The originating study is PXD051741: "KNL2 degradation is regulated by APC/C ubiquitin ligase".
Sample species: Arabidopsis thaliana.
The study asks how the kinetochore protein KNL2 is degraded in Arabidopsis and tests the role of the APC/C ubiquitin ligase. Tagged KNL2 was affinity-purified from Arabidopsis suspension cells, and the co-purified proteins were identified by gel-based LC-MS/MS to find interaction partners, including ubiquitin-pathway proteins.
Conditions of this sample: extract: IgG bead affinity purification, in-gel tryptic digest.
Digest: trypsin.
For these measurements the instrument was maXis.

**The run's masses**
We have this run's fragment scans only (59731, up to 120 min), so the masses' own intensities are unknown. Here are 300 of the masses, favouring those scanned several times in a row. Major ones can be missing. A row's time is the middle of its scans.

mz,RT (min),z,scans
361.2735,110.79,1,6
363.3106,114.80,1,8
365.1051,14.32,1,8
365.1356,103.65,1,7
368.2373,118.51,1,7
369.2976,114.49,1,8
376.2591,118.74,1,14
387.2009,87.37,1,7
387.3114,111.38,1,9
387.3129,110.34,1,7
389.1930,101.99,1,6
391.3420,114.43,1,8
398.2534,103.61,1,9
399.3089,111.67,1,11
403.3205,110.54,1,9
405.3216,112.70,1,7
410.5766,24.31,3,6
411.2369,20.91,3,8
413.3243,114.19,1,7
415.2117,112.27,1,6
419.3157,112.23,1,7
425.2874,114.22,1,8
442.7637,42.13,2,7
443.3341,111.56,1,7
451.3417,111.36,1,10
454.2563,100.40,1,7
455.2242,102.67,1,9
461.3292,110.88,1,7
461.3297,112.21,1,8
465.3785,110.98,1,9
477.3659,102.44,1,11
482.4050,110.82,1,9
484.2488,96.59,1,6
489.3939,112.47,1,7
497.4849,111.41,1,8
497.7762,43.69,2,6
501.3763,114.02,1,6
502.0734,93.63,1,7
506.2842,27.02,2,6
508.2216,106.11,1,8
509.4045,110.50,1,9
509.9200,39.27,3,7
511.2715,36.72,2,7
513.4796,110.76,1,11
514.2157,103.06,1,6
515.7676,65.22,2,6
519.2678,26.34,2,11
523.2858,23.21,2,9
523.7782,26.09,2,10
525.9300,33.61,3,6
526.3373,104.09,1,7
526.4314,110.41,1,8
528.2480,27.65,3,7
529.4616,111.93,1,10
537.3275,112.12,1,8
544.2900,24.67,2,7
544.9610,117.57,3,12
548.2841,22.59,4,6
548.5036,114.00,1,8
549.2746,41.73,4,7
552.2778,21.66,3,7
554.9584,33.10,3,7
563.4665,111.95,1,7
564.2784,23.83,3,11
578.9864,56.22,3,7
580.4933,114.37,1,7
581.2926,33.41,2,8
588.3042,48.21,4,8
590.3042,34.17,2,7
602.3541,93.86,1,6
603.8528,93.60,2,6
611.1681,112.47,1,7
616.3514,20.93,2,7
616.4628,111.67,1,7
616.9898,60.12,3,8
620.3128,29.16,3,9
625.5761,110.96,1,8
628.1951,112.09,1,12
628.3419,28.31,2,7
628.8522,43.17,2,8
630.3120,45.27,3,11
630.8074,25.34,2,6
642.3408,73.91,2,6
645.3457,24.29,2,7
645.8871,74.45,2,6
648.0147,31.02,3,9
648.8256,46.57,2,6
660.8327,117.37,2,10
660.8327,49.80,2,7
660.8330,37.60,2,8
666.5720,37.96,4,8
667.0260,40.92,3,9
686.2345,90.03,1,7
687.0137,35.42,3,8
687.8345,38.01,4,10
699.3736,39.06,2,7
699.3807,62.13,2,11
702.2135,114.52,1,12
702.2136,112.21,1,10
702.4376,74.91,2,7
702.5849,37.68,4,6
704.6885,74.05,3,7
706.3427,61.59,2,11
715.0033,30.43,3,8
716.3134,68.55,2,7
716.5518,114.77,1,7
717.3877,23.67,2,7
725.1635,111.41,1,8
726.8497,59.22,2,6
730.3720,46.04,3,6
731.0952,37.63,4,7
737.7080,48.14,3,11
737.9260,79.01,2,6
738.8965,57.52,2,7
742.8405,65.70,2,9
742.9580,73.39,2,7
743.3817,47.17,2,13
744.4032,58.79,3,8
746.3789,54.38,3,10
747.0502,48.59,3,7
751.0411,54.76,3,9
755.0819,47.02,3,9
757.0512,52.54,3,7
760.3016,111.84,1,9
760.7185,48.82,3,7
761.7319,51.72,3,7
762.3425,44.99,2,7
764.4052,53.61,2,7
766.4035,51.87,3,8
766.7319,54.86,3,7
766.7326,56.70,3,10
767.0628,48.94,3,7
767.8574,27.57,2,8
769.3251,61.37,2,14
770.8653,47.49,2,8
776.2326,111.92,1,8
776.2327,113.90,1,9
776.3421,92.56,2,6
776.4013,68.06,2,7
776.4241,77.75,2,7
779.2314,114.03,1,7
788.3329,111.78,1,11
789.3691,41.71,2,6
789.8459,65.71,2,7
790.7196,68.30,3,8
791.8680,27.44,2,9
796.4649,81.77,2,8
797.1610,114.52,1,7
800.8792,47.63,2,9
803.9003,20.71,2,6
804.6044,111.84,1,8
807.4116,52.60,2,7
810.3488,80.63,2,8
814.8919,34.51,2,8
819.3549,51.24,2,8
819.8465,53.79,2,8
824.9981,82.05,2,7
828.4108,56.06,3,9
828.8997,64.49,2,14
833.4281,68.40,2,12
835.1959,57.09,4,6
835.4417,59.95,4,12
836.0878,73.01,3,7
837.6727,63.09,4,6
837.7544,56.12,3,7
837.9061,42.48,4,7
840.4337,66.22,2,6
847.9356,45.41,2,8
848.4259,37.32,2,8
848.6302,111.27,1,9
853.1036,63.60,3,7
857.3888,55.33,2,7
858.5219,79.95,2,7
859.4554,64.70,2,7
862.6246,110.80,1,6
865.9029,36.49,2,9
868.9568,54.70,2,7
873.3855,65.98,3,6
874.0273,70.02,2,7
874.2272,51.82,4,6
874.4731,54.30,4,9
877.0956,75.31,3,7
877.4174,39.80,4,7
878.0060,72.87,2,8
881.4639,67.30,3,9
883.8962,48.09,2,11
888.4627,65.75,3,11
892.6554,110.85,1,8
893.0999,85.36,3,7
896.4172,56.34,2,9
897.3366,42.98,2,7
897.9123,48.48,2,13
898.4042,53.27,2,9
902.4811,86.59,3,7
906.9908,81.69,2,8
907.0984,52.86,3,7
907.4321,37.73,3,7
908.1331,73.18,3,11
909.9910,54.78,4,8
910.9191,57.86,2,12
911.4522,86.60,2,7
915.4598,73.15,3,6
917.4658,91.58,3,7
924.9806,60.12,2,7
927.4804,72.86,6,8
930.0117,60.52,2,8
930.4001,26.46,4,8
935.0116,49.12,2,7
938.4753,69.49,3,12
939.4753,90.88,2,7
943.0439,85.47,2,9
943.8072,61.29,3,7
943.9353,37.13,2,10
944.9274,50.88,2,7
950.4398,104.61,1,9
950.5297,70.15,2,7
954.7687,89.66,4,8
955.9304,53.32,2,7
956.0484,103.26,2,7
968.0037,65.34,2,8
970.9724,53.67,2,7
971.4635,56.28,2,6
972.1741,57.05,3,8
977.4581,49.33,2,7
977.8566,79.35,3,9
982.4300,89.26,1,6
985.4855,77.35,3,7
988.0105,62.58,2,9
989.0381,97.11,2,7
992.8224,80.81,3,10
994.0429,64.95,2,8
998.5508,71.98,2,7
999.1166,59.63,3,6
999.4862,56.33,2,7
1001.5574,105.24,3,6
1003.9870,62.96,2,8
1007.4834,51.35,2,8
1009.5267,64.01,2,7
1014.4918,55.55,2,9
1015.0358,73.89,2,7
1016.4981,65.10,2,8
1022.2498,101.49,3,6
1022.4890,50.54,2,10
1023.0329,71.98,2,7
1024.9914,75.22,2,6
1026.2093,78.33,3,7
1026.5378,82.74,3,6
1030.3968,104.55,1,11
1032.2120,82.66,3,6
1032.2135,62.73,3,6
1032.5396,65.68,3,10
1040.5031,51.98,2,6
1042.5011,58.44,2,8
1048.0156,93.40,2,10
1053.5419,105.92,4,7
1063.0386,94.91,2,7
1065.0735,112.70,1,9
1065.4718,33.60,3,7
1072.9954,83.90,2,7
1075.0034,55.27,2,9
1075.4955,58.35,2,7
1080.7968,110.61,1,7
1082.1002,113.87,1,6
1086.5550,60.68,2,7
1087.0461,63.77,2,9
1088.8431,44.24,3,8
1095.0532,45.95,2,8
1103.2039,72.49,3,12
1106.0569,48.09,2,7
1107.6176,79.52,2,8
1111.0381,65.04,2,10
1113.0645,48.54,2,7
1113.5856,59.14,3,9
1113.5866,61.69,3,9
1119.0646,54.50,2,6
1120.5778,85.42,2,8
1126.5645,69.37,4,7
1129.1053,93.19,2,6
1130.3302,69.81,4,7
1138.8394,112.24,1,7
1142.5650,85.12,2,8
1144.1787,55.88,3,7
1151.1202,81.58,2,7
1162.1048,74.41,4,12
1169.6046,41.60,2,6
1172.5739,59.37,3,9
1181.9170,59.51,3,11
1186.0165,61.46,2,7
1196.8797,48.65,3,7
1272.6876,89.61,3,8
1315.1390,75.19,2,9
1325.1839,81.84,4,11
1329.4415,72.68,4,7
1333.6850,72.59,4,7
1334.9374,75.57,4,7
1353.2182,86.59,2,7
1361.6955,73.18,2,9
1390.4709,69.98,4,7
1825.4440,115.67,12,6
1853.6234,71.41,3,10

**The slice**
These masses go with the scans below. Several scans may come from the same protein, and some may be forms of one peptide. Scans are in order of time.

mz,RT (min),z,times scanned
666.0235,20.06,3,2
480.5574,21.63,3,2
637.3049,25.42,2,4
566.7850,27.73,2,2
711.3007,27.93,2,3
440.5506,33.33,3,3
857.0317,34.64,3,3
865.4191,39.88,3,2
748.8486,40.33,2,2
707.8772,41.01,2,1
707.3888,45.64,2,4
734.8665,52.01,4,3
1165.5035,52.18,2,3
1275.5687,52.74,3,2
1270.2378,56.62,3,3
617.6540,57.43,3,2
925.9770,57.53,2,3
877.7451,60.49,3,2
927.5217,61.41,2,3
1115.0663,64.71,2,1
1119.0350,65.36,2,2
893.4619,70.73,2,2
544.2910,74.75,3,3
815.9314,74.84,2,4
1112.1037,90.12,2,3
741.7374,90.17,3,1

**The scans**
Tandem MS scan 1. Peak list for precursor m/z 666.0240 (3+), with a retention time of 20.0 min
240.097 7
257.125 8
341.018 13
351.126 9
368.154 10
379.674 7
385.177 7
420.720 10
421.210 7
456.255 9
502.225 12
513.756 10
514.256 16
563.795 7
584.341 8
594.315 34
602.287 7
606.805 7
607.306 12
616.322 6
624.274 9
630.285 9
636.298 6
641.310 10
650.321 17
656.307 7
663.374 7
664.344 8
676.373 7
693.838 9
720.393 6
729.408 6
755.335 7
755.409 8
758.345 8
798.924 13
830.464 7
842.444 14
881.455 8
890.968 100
Fragment annotation:
257.125 → ANA internal
514.256 → y5-NH3+
594.315 → y18+++
676.373 → y13++
755.409 → y15++
798.924 → y16++
842.444 → y17++
890.968 → y18++
Proposed peptide: SKPSSASANAPPTLRPASTR
Estimated confidence: 0.90

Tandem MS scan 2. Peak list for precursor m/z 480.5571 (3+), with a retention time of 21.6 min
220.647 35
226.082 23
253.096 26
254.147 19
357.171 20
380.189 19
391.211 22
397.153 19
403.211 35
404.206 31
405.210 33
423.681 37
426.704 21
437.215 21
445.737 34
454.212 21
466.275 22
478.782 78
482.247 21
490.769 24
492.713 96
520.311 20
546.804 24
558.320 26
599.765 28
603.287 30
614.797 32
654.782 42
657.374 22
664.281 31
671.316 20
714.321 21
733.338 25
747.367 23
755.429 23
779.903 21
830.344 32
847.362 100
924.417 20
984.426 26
Fragment annotation:
357.171 → b3+
403.211 → y3+
492.713 → y8++
603.287 → y5+
654.782 → y11-H2O++
714.321 → y6-H2O+
830.344 → y7-NH3+
847.362 → y7+
984.426 → y8+
Proposed peptide: IENVHDEEAPMR
Estimated confidence: 0.90

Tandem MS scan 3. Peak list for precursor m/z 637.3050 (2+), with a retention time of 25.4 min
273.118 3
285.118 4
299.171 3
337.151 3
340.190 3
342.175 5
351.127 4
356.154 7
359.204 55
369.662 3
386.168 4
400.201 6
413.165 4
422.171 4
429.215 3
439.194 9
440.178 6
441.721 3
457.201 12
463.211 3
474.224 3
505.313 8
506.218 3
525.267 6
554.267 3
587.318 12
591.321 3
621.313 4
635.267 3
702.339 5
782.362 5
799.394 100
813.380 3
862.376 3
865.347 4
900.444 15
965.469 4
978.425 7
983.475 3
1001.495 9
Fragment annotation:
273.118 → b3+
342.175 → y3-NH3+
356.154 → b4-H2O+
359.204 → y3+
400.201 → y7++
441.721 → y8-H2O++
457.201 → b5-H2O+
474.224 → y4+
554.267 → b6-H2O+
587.318 → y5+
702.339 → y6+
782.362 → b8-H2O+
799.394 → y7+
900.444 → y8+
983.475 → y9-H2O+
1001.495 → y9+
Proposed peptide: ASNTTPDLDPSR
Estimated confidence: 0.99

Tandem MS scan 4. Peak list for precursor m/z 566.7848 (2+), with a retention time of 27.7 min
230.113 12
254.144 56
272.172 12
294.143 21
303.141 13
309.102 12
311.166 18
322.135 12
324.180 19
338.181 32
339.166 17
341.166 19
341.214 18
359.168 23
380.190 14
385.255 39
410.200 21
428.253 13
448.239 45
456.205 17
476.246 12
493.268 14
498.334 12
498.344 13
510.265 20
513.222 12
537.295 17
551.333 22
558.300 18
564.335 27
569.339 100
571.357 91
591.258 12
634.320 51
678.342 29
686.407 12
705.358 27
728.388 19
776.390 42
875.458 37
Fragment annotation:
230.113 → a2+
339.166 → b3-H2O+
359.168 → AWT internal
380.190 → y7-NH3++
410.200 → b4-H2O+
448.239 → y4+
634.320 → y5+
705.358 → y6+
776.390 → y7+
875.458 → y8+
Proposed peptide: EQVAAWTAEK
Estimated confidence: 0.99

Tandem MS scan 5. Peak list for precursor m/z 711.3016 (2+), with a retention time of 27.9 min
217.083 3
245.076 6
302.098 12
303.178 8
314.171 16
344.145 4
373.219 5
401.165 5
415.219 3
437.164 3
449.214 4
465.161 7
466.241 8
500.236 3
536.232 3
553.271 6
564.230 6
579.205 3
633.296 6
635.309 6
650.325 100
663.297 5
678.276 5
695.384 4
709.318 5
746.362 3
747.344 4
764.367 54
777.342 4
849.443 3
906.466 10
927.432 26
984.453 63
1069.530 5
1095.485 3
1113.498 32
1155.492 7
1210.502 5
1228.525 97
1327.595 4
Fragment annotation:
373.219 → y3+
635.309 → y5+
1155.492 → y9+
Proposed peptide: HEC[+57.0215]C[+57.0215]ISFDTPR
Estimated confidence: 0.90

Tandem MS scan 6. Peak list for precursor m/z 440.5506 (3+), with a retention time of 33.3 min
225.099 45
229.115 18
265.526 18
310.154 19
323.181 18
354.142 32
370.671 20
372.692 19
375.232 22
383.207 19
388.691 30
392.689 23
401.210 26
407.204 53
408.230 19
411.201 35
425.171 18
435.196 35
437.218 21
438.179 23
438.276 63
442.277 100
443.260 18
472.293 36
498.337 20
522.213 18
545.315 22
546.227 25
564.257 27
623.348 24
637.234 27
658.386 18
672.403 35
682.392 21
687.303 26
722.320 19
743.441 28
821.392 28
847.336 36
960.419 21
Fragment annotation: -
Proposed peptide: none found

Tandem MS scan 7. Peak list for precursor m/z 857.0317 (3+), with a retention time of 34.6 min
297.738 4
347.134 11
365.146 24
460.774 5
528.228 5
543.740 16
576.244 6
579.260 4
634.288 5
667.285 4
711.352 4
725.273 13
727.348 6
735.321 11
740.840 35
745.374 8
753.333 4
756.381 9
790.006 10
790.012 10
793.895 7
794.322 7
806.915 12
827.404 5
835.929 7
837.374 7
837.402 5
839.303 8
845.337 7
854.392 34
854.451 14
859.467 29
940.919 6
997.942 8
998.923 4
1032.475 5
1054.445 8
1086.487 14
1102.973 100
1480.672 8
Fragment annotation:
347.134 → b3-H2O+
365.146 → b3+
576.244 → b5+
579.260 → y11++
727.348 → y7-H2O+
740.840 → y14++
790.006 → y22+++
1054.445 → y20++
1086.487 → y10+
1102.973 → y21++
1480.672 → y14+
Proposed peptide: NSYPNPADDDPPEAPEDSMHGVSK
Estimated confidence: 0.90

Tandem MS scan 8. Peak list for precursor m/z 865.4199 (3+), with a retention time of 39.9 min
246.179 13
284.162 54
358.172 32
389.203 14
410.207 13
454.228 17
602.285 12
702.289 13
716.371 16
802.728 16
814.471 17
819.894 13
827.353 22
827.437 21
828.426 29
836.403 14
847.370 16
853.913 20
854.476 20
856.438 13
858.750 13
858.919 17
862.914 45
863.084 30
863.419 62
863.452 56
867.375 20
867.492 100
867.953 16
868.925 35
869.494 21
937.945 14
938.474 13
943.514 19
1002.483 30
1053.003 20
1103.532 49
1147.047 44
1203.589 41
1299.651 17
Fragment annotation:
246.179 → y2+
284.162 → b3-H2O+
389.203 → b4+
802.728 → y22+++
836.403 → y15-NH3++
854.476 → y8+
1002.483 → y18++
1053.003 → y19++
1103.532 → y20++
1147.047 → y21++
1203.589 → y22++
1299.651 → y12+
Proposed peptide: STLSTTEEGEFITTENSSSPHIVK
Estimated confidence: 0.90

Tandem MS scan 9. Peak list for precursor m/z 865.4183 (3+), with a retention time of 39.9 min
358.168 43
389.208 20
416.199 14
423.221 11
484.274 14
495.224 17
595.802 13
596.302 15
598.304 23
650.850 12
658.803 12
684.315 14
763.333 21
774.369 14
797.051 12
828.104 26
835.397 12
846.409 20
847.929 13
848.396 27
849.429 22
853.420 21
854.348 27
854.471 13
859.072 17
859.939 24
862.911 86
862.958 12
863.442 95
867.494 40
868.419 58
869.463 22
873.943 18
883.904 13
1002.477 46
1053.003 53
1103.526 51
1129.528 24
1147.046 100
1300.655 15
The same precursor as scan 8 and at about the same time. The peaks in common include scan 8's y8+, y18++, y19++, y20++ and y21++.
Fragment annotation:
854.471 → y8+
1002.477 → y18++
1053.003 → y19++
1103.526 → y20++
1147.046 → y21++
Proposed peptide: STLSTTEEGEFITTENSSSPHIVK
Estimated confidence: 0.60

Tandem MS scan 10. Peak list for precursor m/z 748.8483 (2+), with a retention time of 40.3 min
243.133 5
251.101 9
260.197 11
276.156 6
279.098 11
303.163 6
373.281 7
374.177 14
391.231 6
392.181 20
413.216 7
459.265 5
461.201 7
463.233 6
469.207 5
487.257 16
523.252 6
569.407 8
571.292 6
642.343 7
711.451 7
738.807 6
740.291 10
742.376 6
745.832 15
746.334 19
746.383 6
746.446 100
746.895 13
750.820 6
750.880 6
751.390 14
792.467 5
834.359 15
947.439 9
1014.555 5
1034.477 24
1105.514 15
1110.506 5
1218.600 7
Fragment annotation:
251.101 → a2+
276.156 → y2+
279.098 → b2+
392.181 → b3+
413.216 → y3+
834.359 → y6+
947.439 → y7+
1034.477 → y8+
1105.514 → y9+
1218.600 → y10+
Proposed peptide: DYLASIYEEHEK
Estimated confidence: 0.99

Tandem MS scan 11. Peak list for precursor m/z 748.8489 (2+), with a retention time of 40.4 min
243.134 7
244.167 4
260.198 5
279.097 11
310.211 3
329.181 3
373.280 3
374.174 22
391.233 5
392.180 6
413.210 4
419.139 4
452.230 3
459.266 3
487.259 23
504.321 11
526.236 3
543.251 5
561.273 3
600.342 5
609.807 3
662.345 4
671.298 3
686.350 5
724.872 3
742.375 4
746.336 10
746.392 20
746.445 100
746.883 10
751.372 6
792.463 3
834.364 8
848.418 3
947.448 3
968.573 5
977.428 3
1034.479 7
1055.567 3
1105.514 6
Same precursor as scan 10 and at about the same time. Recurring here: that scan's b2+, b3+, y3+, y6+, y7+, y8+ and y9+.
Fragment annotation:
279.097 → b2+
374.174 → b3-H2O+
392.180 → b3+
413.210 → y3+
609.807 → y10++
671.298 → y5+
834.364 → y6+
947.448 → y7+
1034.479 → y8+
1105.514 → y9+
Proposed peptide: DYLASIYEEHEK
Estimated confidence: 0.99

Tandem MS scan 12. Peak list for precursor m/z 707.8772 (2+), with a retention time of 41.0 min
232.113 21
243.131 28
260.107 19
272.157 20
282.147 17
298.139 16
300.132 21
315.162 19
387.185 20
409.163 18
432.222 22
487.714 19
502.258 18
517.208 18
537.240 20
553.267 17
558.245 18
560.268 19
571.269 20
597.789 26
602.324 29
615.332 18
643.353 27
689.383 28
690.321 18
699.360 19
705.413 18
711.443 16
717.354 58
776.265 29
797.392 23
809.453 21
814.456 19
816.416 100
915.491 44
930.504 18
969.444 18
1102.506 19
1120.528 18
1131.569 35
Fragment annotation:
387.185 → AVDT internal
432.222 → y4+
602.324 → y6+
699.360 → precursor-NH3++
717.354 → y7+
816.416 → y8+
915.491 → y9+
1131.569 → y11+
Proposed peptide: IAVDTVVN[+0.9840]AVGAER
Estimated confidence: 0.85

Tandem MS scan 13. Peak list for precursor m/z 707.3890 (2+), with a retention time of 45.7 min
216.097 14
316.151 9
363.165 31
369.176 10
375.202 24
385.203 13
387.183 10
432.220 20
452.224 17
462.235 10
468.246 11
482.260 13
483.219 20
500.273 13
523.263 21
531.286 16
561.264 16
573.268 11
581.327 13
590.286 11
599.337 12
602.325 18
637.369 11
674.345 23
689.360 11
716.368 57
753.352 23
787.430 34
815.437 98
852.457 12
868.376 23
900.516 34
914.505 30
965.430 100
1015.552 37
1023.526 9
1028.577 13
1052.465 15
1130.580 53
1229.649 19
Relative to scan 12, this peptide measures about 0.98 Da lighter. Recurring here: scan 12's y4+ and y6+. Moved by the same mass: scan 12's y7+ to 716.368, y8+ to 815.437, y9+ to 914.505, y11+ to 1130.580.
Fragment annotation:
316.151 → VDT internal
375.202 → y3+
432.220 → y4+
482.260 → b5-H2O+
500.273 → b5+
531.286 → y5+
581.327 → b6-H2O+
599.337 → b6+
602.325 → y6+
716.368 → y7+
815.437 → y8+
914.505 → y9+
1015.552 → y10+
1130.580 → y11+
1229.649 → y12+
Proposed peptide: IAVDTVVNAVGAER
Estimated confidence: 0.99
Further peaks fit a co-eluting peptide: SQFVQVFNNSPDETAYNR [z=3] - b2+ 216.097, b3+ 363.165, y3+ 452.224, b4+ 462.235, y4+ 523.263, b6+ 689.360, y6+ 753.352, y7+ 868.376, y8+ 965.430, y9+ 1052.465

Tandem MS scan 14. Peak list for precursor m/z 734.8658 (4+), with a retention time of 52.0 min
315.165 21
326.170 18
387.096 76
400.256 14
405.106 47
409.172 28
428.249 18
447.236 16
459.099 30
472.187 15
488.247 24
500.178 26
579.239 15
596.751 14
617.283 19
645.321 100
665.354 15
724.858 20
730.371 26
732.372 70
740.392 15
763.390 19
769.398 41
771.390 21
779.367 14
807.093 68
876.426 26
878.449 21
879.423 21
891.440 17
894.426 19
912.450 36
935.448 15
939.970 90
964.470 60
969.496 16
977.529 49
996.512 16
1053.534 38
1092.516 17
Fragment annotation:
315.165 → SLN internal
387.096 → b3-H2O+
405.106 → b3+
428.249 → LSLN internal
500.178 → b4-H2O+
730.371 → precursor-H2O++++
740.392 → y19+++
807.093 → y21+++
891.440 → y15++
939.970 → y16++
996.512 → y17++
1053.534 → y18++
Proposed peptide: EDC[+57.0215]ILSLNIPLHEATNKDELEAFHK
Estimated confidence: 0.90

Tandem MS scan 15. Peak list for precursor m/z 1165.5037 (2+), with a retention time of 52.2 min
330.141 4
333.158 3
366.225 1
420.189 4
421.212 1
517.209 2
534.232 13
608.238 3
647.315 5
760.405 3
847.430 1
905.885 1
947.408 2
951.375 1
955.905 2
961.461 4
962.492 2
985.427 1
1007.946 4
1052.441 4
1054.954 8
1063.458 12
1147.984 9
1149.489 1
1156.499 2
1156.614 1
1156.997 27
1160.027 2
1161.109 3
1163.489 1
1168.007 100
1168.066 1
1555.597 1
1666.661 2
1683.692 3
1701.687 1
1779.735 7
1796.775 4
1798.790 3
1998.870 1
Fragment annotation: -
Proposed peptide: none found

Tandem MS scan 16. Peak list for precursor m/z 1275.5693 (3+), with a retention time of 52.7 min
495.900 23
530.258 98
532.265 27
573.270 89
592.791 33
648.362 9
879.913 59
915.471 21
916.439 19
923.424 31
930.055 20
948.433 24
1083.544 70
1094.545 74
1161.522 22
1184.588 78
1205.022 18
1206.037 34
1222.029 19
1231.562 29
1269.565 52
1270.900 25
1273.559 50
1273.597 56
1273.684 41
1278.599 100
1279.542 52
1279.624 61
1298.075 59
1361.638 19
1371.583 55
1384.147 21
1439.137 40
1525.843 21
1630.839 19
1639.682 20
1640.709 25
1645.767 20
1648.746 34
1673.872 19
Fragment annotation:
530.258 → y6+
573.270 → b5+
592.791 → y13++
879.913 → y19++
915.471 → y10+
923.424 → y20++
948.433 → b8+
1083.544 → y12+
1161.522 → y24++
1184.588 → y13+
1205.022 → y25++
1269.565 → precursor-H2O+++
1298.075 → y27++
1439.137 → y30++
Proposed peptide: ATDWVFNNPNASVSDM[+15.9949]DVSSSNSAQTPAQSGLPDGGGK
Estimated confidence: 0.90

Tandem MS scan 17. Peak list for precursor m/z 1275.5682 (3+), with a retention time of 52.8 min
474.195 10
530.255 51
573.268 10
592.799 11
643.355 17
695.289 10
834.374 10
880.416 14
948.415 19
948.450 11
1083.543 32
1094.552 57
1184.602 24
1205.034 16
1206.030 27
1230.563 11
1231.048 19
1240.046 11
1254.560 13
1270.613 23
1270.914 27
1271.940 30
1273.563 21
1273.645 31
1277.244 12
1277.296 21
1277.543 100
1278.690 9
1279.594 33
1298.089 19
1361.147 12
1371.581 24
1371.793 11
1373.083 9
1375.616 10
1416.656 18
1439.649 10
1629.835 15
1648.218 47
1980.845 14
The same precursor as scan 16 and at about the same time. The peaks in common include that scan's b5+, b8+, y6+, y12+, y13+, y13++, y25++ and y27++.
Fragment annotation:
474.195 → b4+
530.255 → y6+
573.268 → b5+
592.799 → y13++
834.374 → b7+
948.415 → b8+
1083.543 → y12+
1184.602 → y13+
1205.034 → y25++
1230.563 → b11+
1254.560 → y26++
1298.089 → y27++
1416.656 → b13+
Proposed peptide: ATDWVFNNPNASVSDM[+15.9949]DVSSSNSAQTPAQSGLPDGGGK
Estimated confidence: 0.90

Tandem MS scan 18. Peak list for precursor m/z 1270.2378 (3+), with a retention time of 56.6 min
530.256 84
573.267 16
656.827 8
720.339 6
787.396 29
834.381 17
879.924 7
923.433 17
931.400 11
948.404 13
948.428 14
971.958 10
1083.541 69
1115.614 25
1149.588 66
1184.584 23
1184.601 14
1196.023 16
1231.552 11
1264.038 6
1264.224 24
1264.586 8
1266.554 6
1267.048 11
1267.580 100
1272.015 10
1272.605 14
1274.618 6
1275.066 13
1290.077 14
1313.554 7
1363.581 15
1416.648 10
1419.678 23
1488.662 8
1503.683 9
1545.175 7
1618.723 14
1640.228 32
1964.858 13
Against scan 17, this peptide measures about 15.99 Da lighter. Shared peaks include that scan's b5+, b7+, b8+, b13+, y6+, y12+ and y13+. Shifted by that mass, divided by the ion's charge: scan 17's y27++ to 1290.077.
Fragment annotation:
530.256 → y6+
573.267 → b5+
656.827 → y14++
720.339 → b6+
787.396 → y9+
834.381 → b7+
879.924 → y19++
923.433 → y20++
931.400 → b8-NH3+
948.428 → b8+
1083.541 → y12+
1184.584 → y13+
1264.224 → precursor-H2O+++
1264.586 → precursor-NH3+++
1290.077 → y27++
1416.648 → b13+
1503.683 → b14+
1545.175 → y32++
1618.723 → b15+
Proposed peptide: ATDWVFNNPNASVSDMDVSSSNSAQTPAQSGLPDGGGK
Estimated confidence: 0.90

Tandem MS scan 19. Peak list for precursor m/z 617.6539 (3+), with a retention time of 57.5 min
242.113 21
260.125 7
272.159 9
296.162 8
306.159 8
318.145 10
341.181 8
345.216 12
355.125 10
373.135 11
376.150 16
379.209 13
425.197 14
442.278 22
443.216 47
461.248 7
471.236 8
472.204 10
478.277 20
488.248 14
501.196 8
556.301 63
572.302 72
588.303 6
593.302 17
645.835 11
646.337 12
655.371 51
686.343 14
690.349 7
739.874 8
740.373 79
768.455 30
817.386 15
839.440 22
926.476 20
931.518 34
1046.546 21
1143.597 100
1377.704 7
Fragment annotation:
242.113 → b3-H2O+
260.125 → b3+
272.159 → TGL internal
306.159 → y2+
376.150 → PDY internal
443.216 → y3+
556.301 → y4+
572.302 → y9++
588.303 → PDYLV internal
645.835 → y10++
646.337 → y10++ isotope
655.371 → y5+
690.349 → b7-H2O+
739.874 → y12++
768.455 → y6+
931.518 → y7+
1046.546 → y8+
1143.597 → y9+
1377.704 → y11+
Proposed peptide: TTGLTSFPDYLVLHMR
Estimated confidence: 0.99

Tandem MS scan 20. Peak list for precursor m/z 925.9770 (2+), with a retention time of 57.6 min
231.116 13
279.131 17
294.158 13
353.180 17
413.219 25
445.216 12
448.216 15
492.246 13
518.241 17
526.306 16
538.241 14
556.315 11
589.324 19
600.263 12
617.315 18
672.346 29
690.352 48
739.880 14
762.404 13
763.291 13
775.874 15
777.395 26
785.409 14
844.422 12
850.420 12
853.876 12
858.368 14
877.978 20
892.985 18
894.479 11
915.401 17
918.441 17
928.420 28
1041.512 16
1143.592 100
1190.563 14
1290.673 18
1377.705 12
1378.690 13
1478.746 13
The same neutral mass as scan 19, in a different charge state and at about the same time. The peaks in common include scan 19's y9+, y11+ and y12++.
Fragment annotation:
690.352 → b7-H2O+
739.880 → y12++
1143.592 → y9+
1290.673 → y10+
1377.705 → y11+
1478.746 → y12+
Proposed peptide: TTGLTSFPDYLVLHMR
Estimated confidence: 0.90

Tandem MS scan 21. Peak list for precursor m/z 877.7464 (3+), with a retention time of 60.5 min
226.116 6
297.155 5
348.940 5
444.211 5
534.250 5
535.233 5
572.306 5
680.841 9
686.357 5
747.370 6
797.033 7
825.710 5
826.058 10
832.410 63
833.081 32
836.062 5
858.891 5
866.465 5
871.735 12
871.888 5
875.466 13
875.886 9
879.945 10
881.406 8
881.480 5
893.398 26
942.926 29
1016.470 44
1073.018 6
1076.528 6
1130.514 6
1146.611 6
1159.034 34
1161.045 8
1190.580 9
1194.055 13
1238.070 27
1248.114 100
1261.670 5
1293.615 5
Fragment annotation:
226.116 → b3-H2O+
297.155 → b4-H2O+
444.211 → EADK internal
747.370 → b8+
825.710 → y22+++
871.735 → precursor-H2O+++
893.398 → y15++
942.926 → y16++
1016.470 → y17++
1073.018 → y18++
1130.514 → y19++
1159.034 → y20++
1190.580 → y10-H2O+
1238.070 → y22++
Proposed peptide: GVSAGDLFVC[+57.0215]C[+57.0215]LGSENFLSEADKR
Estimated confidence: 0.90

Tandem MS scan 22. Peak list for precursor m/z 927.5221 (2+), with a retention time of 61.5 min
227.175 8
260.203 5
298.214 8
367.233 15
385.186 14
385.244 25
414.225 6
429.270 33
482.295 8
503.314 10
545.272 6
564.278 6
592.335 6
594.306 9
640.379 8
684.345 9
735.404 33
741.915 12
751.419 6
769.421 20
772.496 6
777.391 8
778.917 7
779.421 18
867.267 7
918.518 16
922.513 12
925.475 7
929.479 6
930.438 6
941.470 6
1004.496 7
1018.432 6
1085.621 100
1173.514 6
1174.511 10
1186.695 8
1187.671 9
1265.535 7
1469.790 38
Fragment annotation:
227.175 → b2+
298.214 → b3+
367.233 → b4-H2O+
385.186 → PWT internal
385.244 → b4+
482.295 → b5+
503.314 → y5+
735.404 → y14++
751.419 → b7-H2O+
769.421 → b7+
772.496 → y8+
778.917 → y15++
918.518 → precursor-H2O++
1085.621 → y11+
1469.790 → y14+
Proposed peptide: LLASPWTPESGLVTAALK
Estimated confidence: 0.90

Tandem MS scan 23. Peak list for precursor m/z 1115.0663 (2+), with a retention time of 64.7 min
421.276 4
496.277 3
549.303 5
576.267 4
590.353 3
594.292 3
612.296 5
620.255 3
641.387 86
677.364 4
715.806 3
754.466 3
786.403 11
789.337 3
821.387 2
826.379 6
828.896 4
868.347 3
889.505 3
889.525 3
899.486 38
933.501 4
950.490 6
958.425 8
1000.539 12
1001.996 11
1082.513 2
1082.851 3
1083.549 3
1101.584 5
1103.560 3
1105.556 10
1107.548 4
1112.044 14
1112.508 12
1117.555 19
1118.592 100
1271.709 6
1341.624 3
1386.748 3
Fragment annotation:
549.303 → y5+
594.292 → b6-H2O+
612.296 → b6+
677.364 → y6+
826.379 → b8-H2O+
889.525 → y8+
950.490 → y18++
958.425 → b9+
1271.709 → y12+
Proposed peptide: LDTPNATMNPDAVLVQSLMAK
Estimated confidence: 0.90

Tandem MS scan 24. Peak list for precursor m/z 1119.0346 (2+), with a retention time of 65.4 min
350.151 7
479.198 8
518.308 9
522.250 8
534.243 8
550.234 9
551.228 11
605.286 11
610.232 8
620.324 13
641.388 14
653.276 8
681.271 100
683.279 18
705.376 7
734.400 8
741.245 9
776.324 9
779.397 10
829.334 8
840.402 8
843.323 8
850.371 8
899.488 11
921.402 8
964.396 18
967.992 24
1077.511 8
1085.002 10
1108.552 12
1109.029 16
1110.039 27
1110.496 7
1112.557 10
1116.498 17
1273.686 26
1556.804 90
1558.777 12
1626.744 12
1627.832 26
Fragment annotation:
350.151 → b3+
479.198 → b4+
610.232 → b5+
653.276 → a6+
681.271 → b6+
734.400 → y6+
964.396 → b9+
1110.039 → precursor-H2O++
1273.686 → y11+
1556.804 → y14+
1627.832 → y15+
Proposed peptide: MAFEMAPADPTLDLNMQLTK
Estimated confidence: 0.90

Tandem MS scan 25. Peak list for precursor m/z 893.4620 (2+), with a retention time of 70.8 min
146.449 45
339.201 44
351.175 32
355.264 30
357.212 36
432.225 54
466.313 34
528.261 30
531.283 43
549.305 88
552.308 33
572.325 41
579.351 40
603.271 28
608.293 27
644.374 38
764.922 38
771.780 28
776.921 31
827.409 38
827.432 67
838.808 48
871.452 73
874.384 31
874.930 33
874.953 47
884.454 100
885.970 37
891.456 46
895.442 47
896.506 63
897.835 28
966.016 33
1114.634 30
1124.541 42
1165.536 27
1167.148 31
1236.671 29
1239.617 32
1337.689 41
Fragment annotation: -
Proposed peptide: no confident match

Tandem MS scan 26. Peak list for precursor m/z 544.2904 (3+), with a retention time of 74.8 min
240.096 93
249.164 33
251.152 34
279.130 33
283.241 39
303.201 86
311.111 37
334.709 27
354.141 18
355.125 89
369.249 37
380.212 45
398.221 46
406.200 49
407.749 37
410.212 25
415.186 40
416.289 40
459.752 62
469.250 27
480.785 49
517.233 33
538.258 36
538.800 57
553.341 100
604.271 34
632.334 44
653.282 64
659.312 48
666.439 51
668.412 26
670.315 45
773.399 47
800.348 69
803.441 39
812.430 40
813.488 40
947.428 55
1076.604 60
Fragment annotation:
240.096 → b2-NH3+
303.201 → y3+
354.141 → b3-H2O+
355.125 → b3-NH3+
416.289 → y4+
480.785 → y8++
538.258 → b5-H2O+
553.341 → y5+
653.282 → b6-H2O+
666.439 → y6+
800.348 → b7-H2O+
813.488 → y7+
947.428 → b8-H2O+
Proposed peptide: QQDALDFFLHLVGK
Estimated confidence: 0.90

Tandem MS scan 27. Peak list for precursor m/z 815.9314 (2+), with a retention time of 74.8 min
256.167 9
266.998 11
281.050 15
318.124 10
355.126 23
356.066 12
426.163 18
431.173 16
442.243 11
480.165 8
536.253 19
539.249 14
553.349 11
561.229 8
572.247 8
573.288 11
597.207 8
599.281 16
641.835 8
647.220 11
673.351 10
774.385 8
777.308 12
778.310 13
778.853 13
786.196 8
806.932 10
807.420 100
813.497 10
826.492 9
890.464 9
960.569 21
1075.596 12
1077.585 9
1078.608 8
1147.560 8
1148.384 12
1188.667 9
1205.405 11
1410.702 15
Fragment annotation:
355.126 → b3-NH3+
426.163 → b4-NH3+
539.249 → b5-NH3+
553.349 → y5+
599.281 → b10-H2O++
806.932 → precursor-H2O++
807.420 → precursor-NH3++
813.497 → y7+
960.569 → y8+
1075.596 → y9+
1188.667 → y10+
1410.702 → b12-NH3+
Proposed peptide: QQDALDFFLHLVGK
Estimated confidence: 0.90

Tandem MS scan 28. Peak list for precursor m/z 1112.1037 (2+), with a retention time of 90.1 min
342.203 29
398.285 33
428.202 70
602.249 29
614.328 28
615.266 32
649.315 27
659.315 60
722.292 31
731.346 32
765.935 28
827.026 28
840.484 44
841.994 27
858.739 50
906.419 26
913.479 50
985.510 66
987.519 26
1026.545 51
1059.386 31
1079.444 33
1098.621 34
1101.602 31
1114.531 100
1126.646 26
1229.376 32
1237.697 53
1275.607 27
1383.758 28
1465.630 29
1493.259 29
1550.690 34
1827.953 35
Fragment annotation:
659.315 → y5+
985.510 → y9+
1026.545 → b10+
Proposed peptide: ALVIVEDTNAVLAALASSFYR
Estimated confidence: 0.60

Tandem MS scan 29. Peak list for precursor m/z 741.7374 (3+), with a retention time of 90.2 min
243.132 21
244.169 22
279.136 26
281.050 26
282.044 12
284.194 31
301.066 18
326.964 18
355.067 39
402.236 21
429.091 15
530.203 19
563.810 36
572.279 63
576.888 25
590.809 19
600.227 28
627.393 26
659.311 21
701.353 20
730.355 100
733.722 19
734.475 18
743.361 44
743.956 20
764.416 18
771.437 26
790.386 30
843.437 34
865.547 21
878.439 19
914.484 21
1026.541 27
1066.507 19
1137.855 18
Fragment annotation:
243.132 → y3++
284.194 → b3+
572.279 → y4+
659.311 → y5+
730.355 → y6+
843.437 → y7+
914.484 → y8+
1026.541 → b10+
Proposed peptide: ALVIVEDTNAVLAALASSFYR
Estimated confidence: 0.90

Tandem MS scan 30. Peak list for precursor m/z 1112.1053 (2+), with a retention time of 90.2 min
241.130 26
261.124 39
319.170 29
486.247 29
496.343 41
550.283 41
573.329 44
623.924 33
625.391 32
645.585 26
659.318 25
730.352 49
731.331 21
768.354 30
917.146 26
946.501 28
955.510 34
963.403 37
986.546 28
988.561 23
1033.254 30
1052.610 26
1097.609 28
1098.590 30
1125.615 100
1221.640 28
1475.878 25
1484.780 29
Fragment annotation:
625.391 → b6+
659.318 → y5+
730.352 → y6+
955.510 → b9+
1098.590 → y10+
1125.615 → b11+
Proposed peptide: ALVIVEDTNAVLAALASSFYR
Estimated confidence: 0.90

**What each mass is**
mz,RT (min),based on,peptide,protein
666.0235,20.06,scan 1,SKPSSASANAPPTLRPASTR,IQD14
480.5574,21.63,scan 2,IENVHDEEAPMR,At1g14650
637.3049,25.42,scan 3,ASNTTPDLDPSR,UBP14
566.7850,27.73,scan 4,EQVAAWTAEK,UBP14
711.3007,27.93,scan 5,HEC[+57.0215]C[+57.0215]ISFDTPR,UBP14
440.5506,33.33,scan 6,unknown,-
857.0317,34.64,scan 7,NSYPNPADDDPPEAPEDSMHGVSK,MURE
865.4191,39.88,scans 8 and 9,STLSTTEEGEFITTENSSSPHIVK,FDM4
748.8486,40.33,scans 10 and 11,DYLASIYEEHEK,FDM4
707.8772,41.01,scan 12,IAVDTVVN[+0.9840]AVGAER,UBP14
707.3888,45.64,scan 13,IAVDTVVNAVGAER,UBP14
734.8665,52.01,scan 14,EDC[+57.0215]ILSLNIPLHEATNKDELEAFHK,UBP14
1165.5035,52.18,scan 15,unknown,-
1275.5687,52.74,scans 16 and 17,ATDWVFNNPNASVSDM[+15.9949]DVSSSNSAQTPAQSGLPDGGGK,UBP14
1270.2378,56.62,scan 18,ATDWVFNNPNASVSDMDVSSSNSAQTPAQSGLPDGGGK,UBP14
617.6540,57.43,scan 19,TTGLTSFPDYLVLHMR,UBP14
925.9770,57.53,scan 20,TTGLTSFPDYLVLHMR,UBP14
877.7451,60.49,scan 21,GVSAGDLFVC[+57.0215]C[+57.0215]LGSENFLSEADKR,MURE
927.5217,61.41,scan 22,LLASPWTPESGLVTAALK,LACS9
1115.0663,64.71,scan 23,LDTPNATMNPDAVLVQSLMAK,MURE
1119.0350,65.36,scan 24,MAFEMAPADPTLDLNMQLTK,UBP14
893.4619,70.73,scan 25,unknown,-
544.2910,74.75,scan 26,QQDALDFFLHLVGK,UBP14
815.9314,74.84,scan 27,QQDALDFFLHLVGK,UBP14
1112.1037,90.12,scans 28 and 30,ALVIVEDTNAVLAALASSFYR,MURE
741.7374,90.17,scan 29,ALVIVEDTNAVLAALASSFYR,MURE

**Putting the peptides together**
- Scans 3, 4, 5, 12, 13, 14, 16, 17, 18, 19, 20, 24, 26 and 27: 9 peptides of Ubiquitin carboxyl-terminal hydrolase 14 (UBP14, Q8L6Y1). These scans cover residues 23-33, 130-143, 145-154, 344-363, 413-426, 430-441, 464-488, 543-558 and 703-740 of its 797 residues.
- Scans 7, 21, 23, 29 and 30: 4 peptides of UDP-N-acetylmuramoyl-L-alanyl-D-glutamate--2,6-diaminopimelate ligase MurE homolog, chloroplastic (MURE, F4I3P9). These scans cover residues 48-71, 274-297, 318-338 and 389-409 of its 772 residues. Scan 28 may belong here too.
- Scans 8, 10 and 11: 2 peptides of Factor of DNA methylation 4 (FDM4, Q9LMH6). These scans cover residues 111-134 and 417-428 of its 736 residues. Scan 9 may belong here too.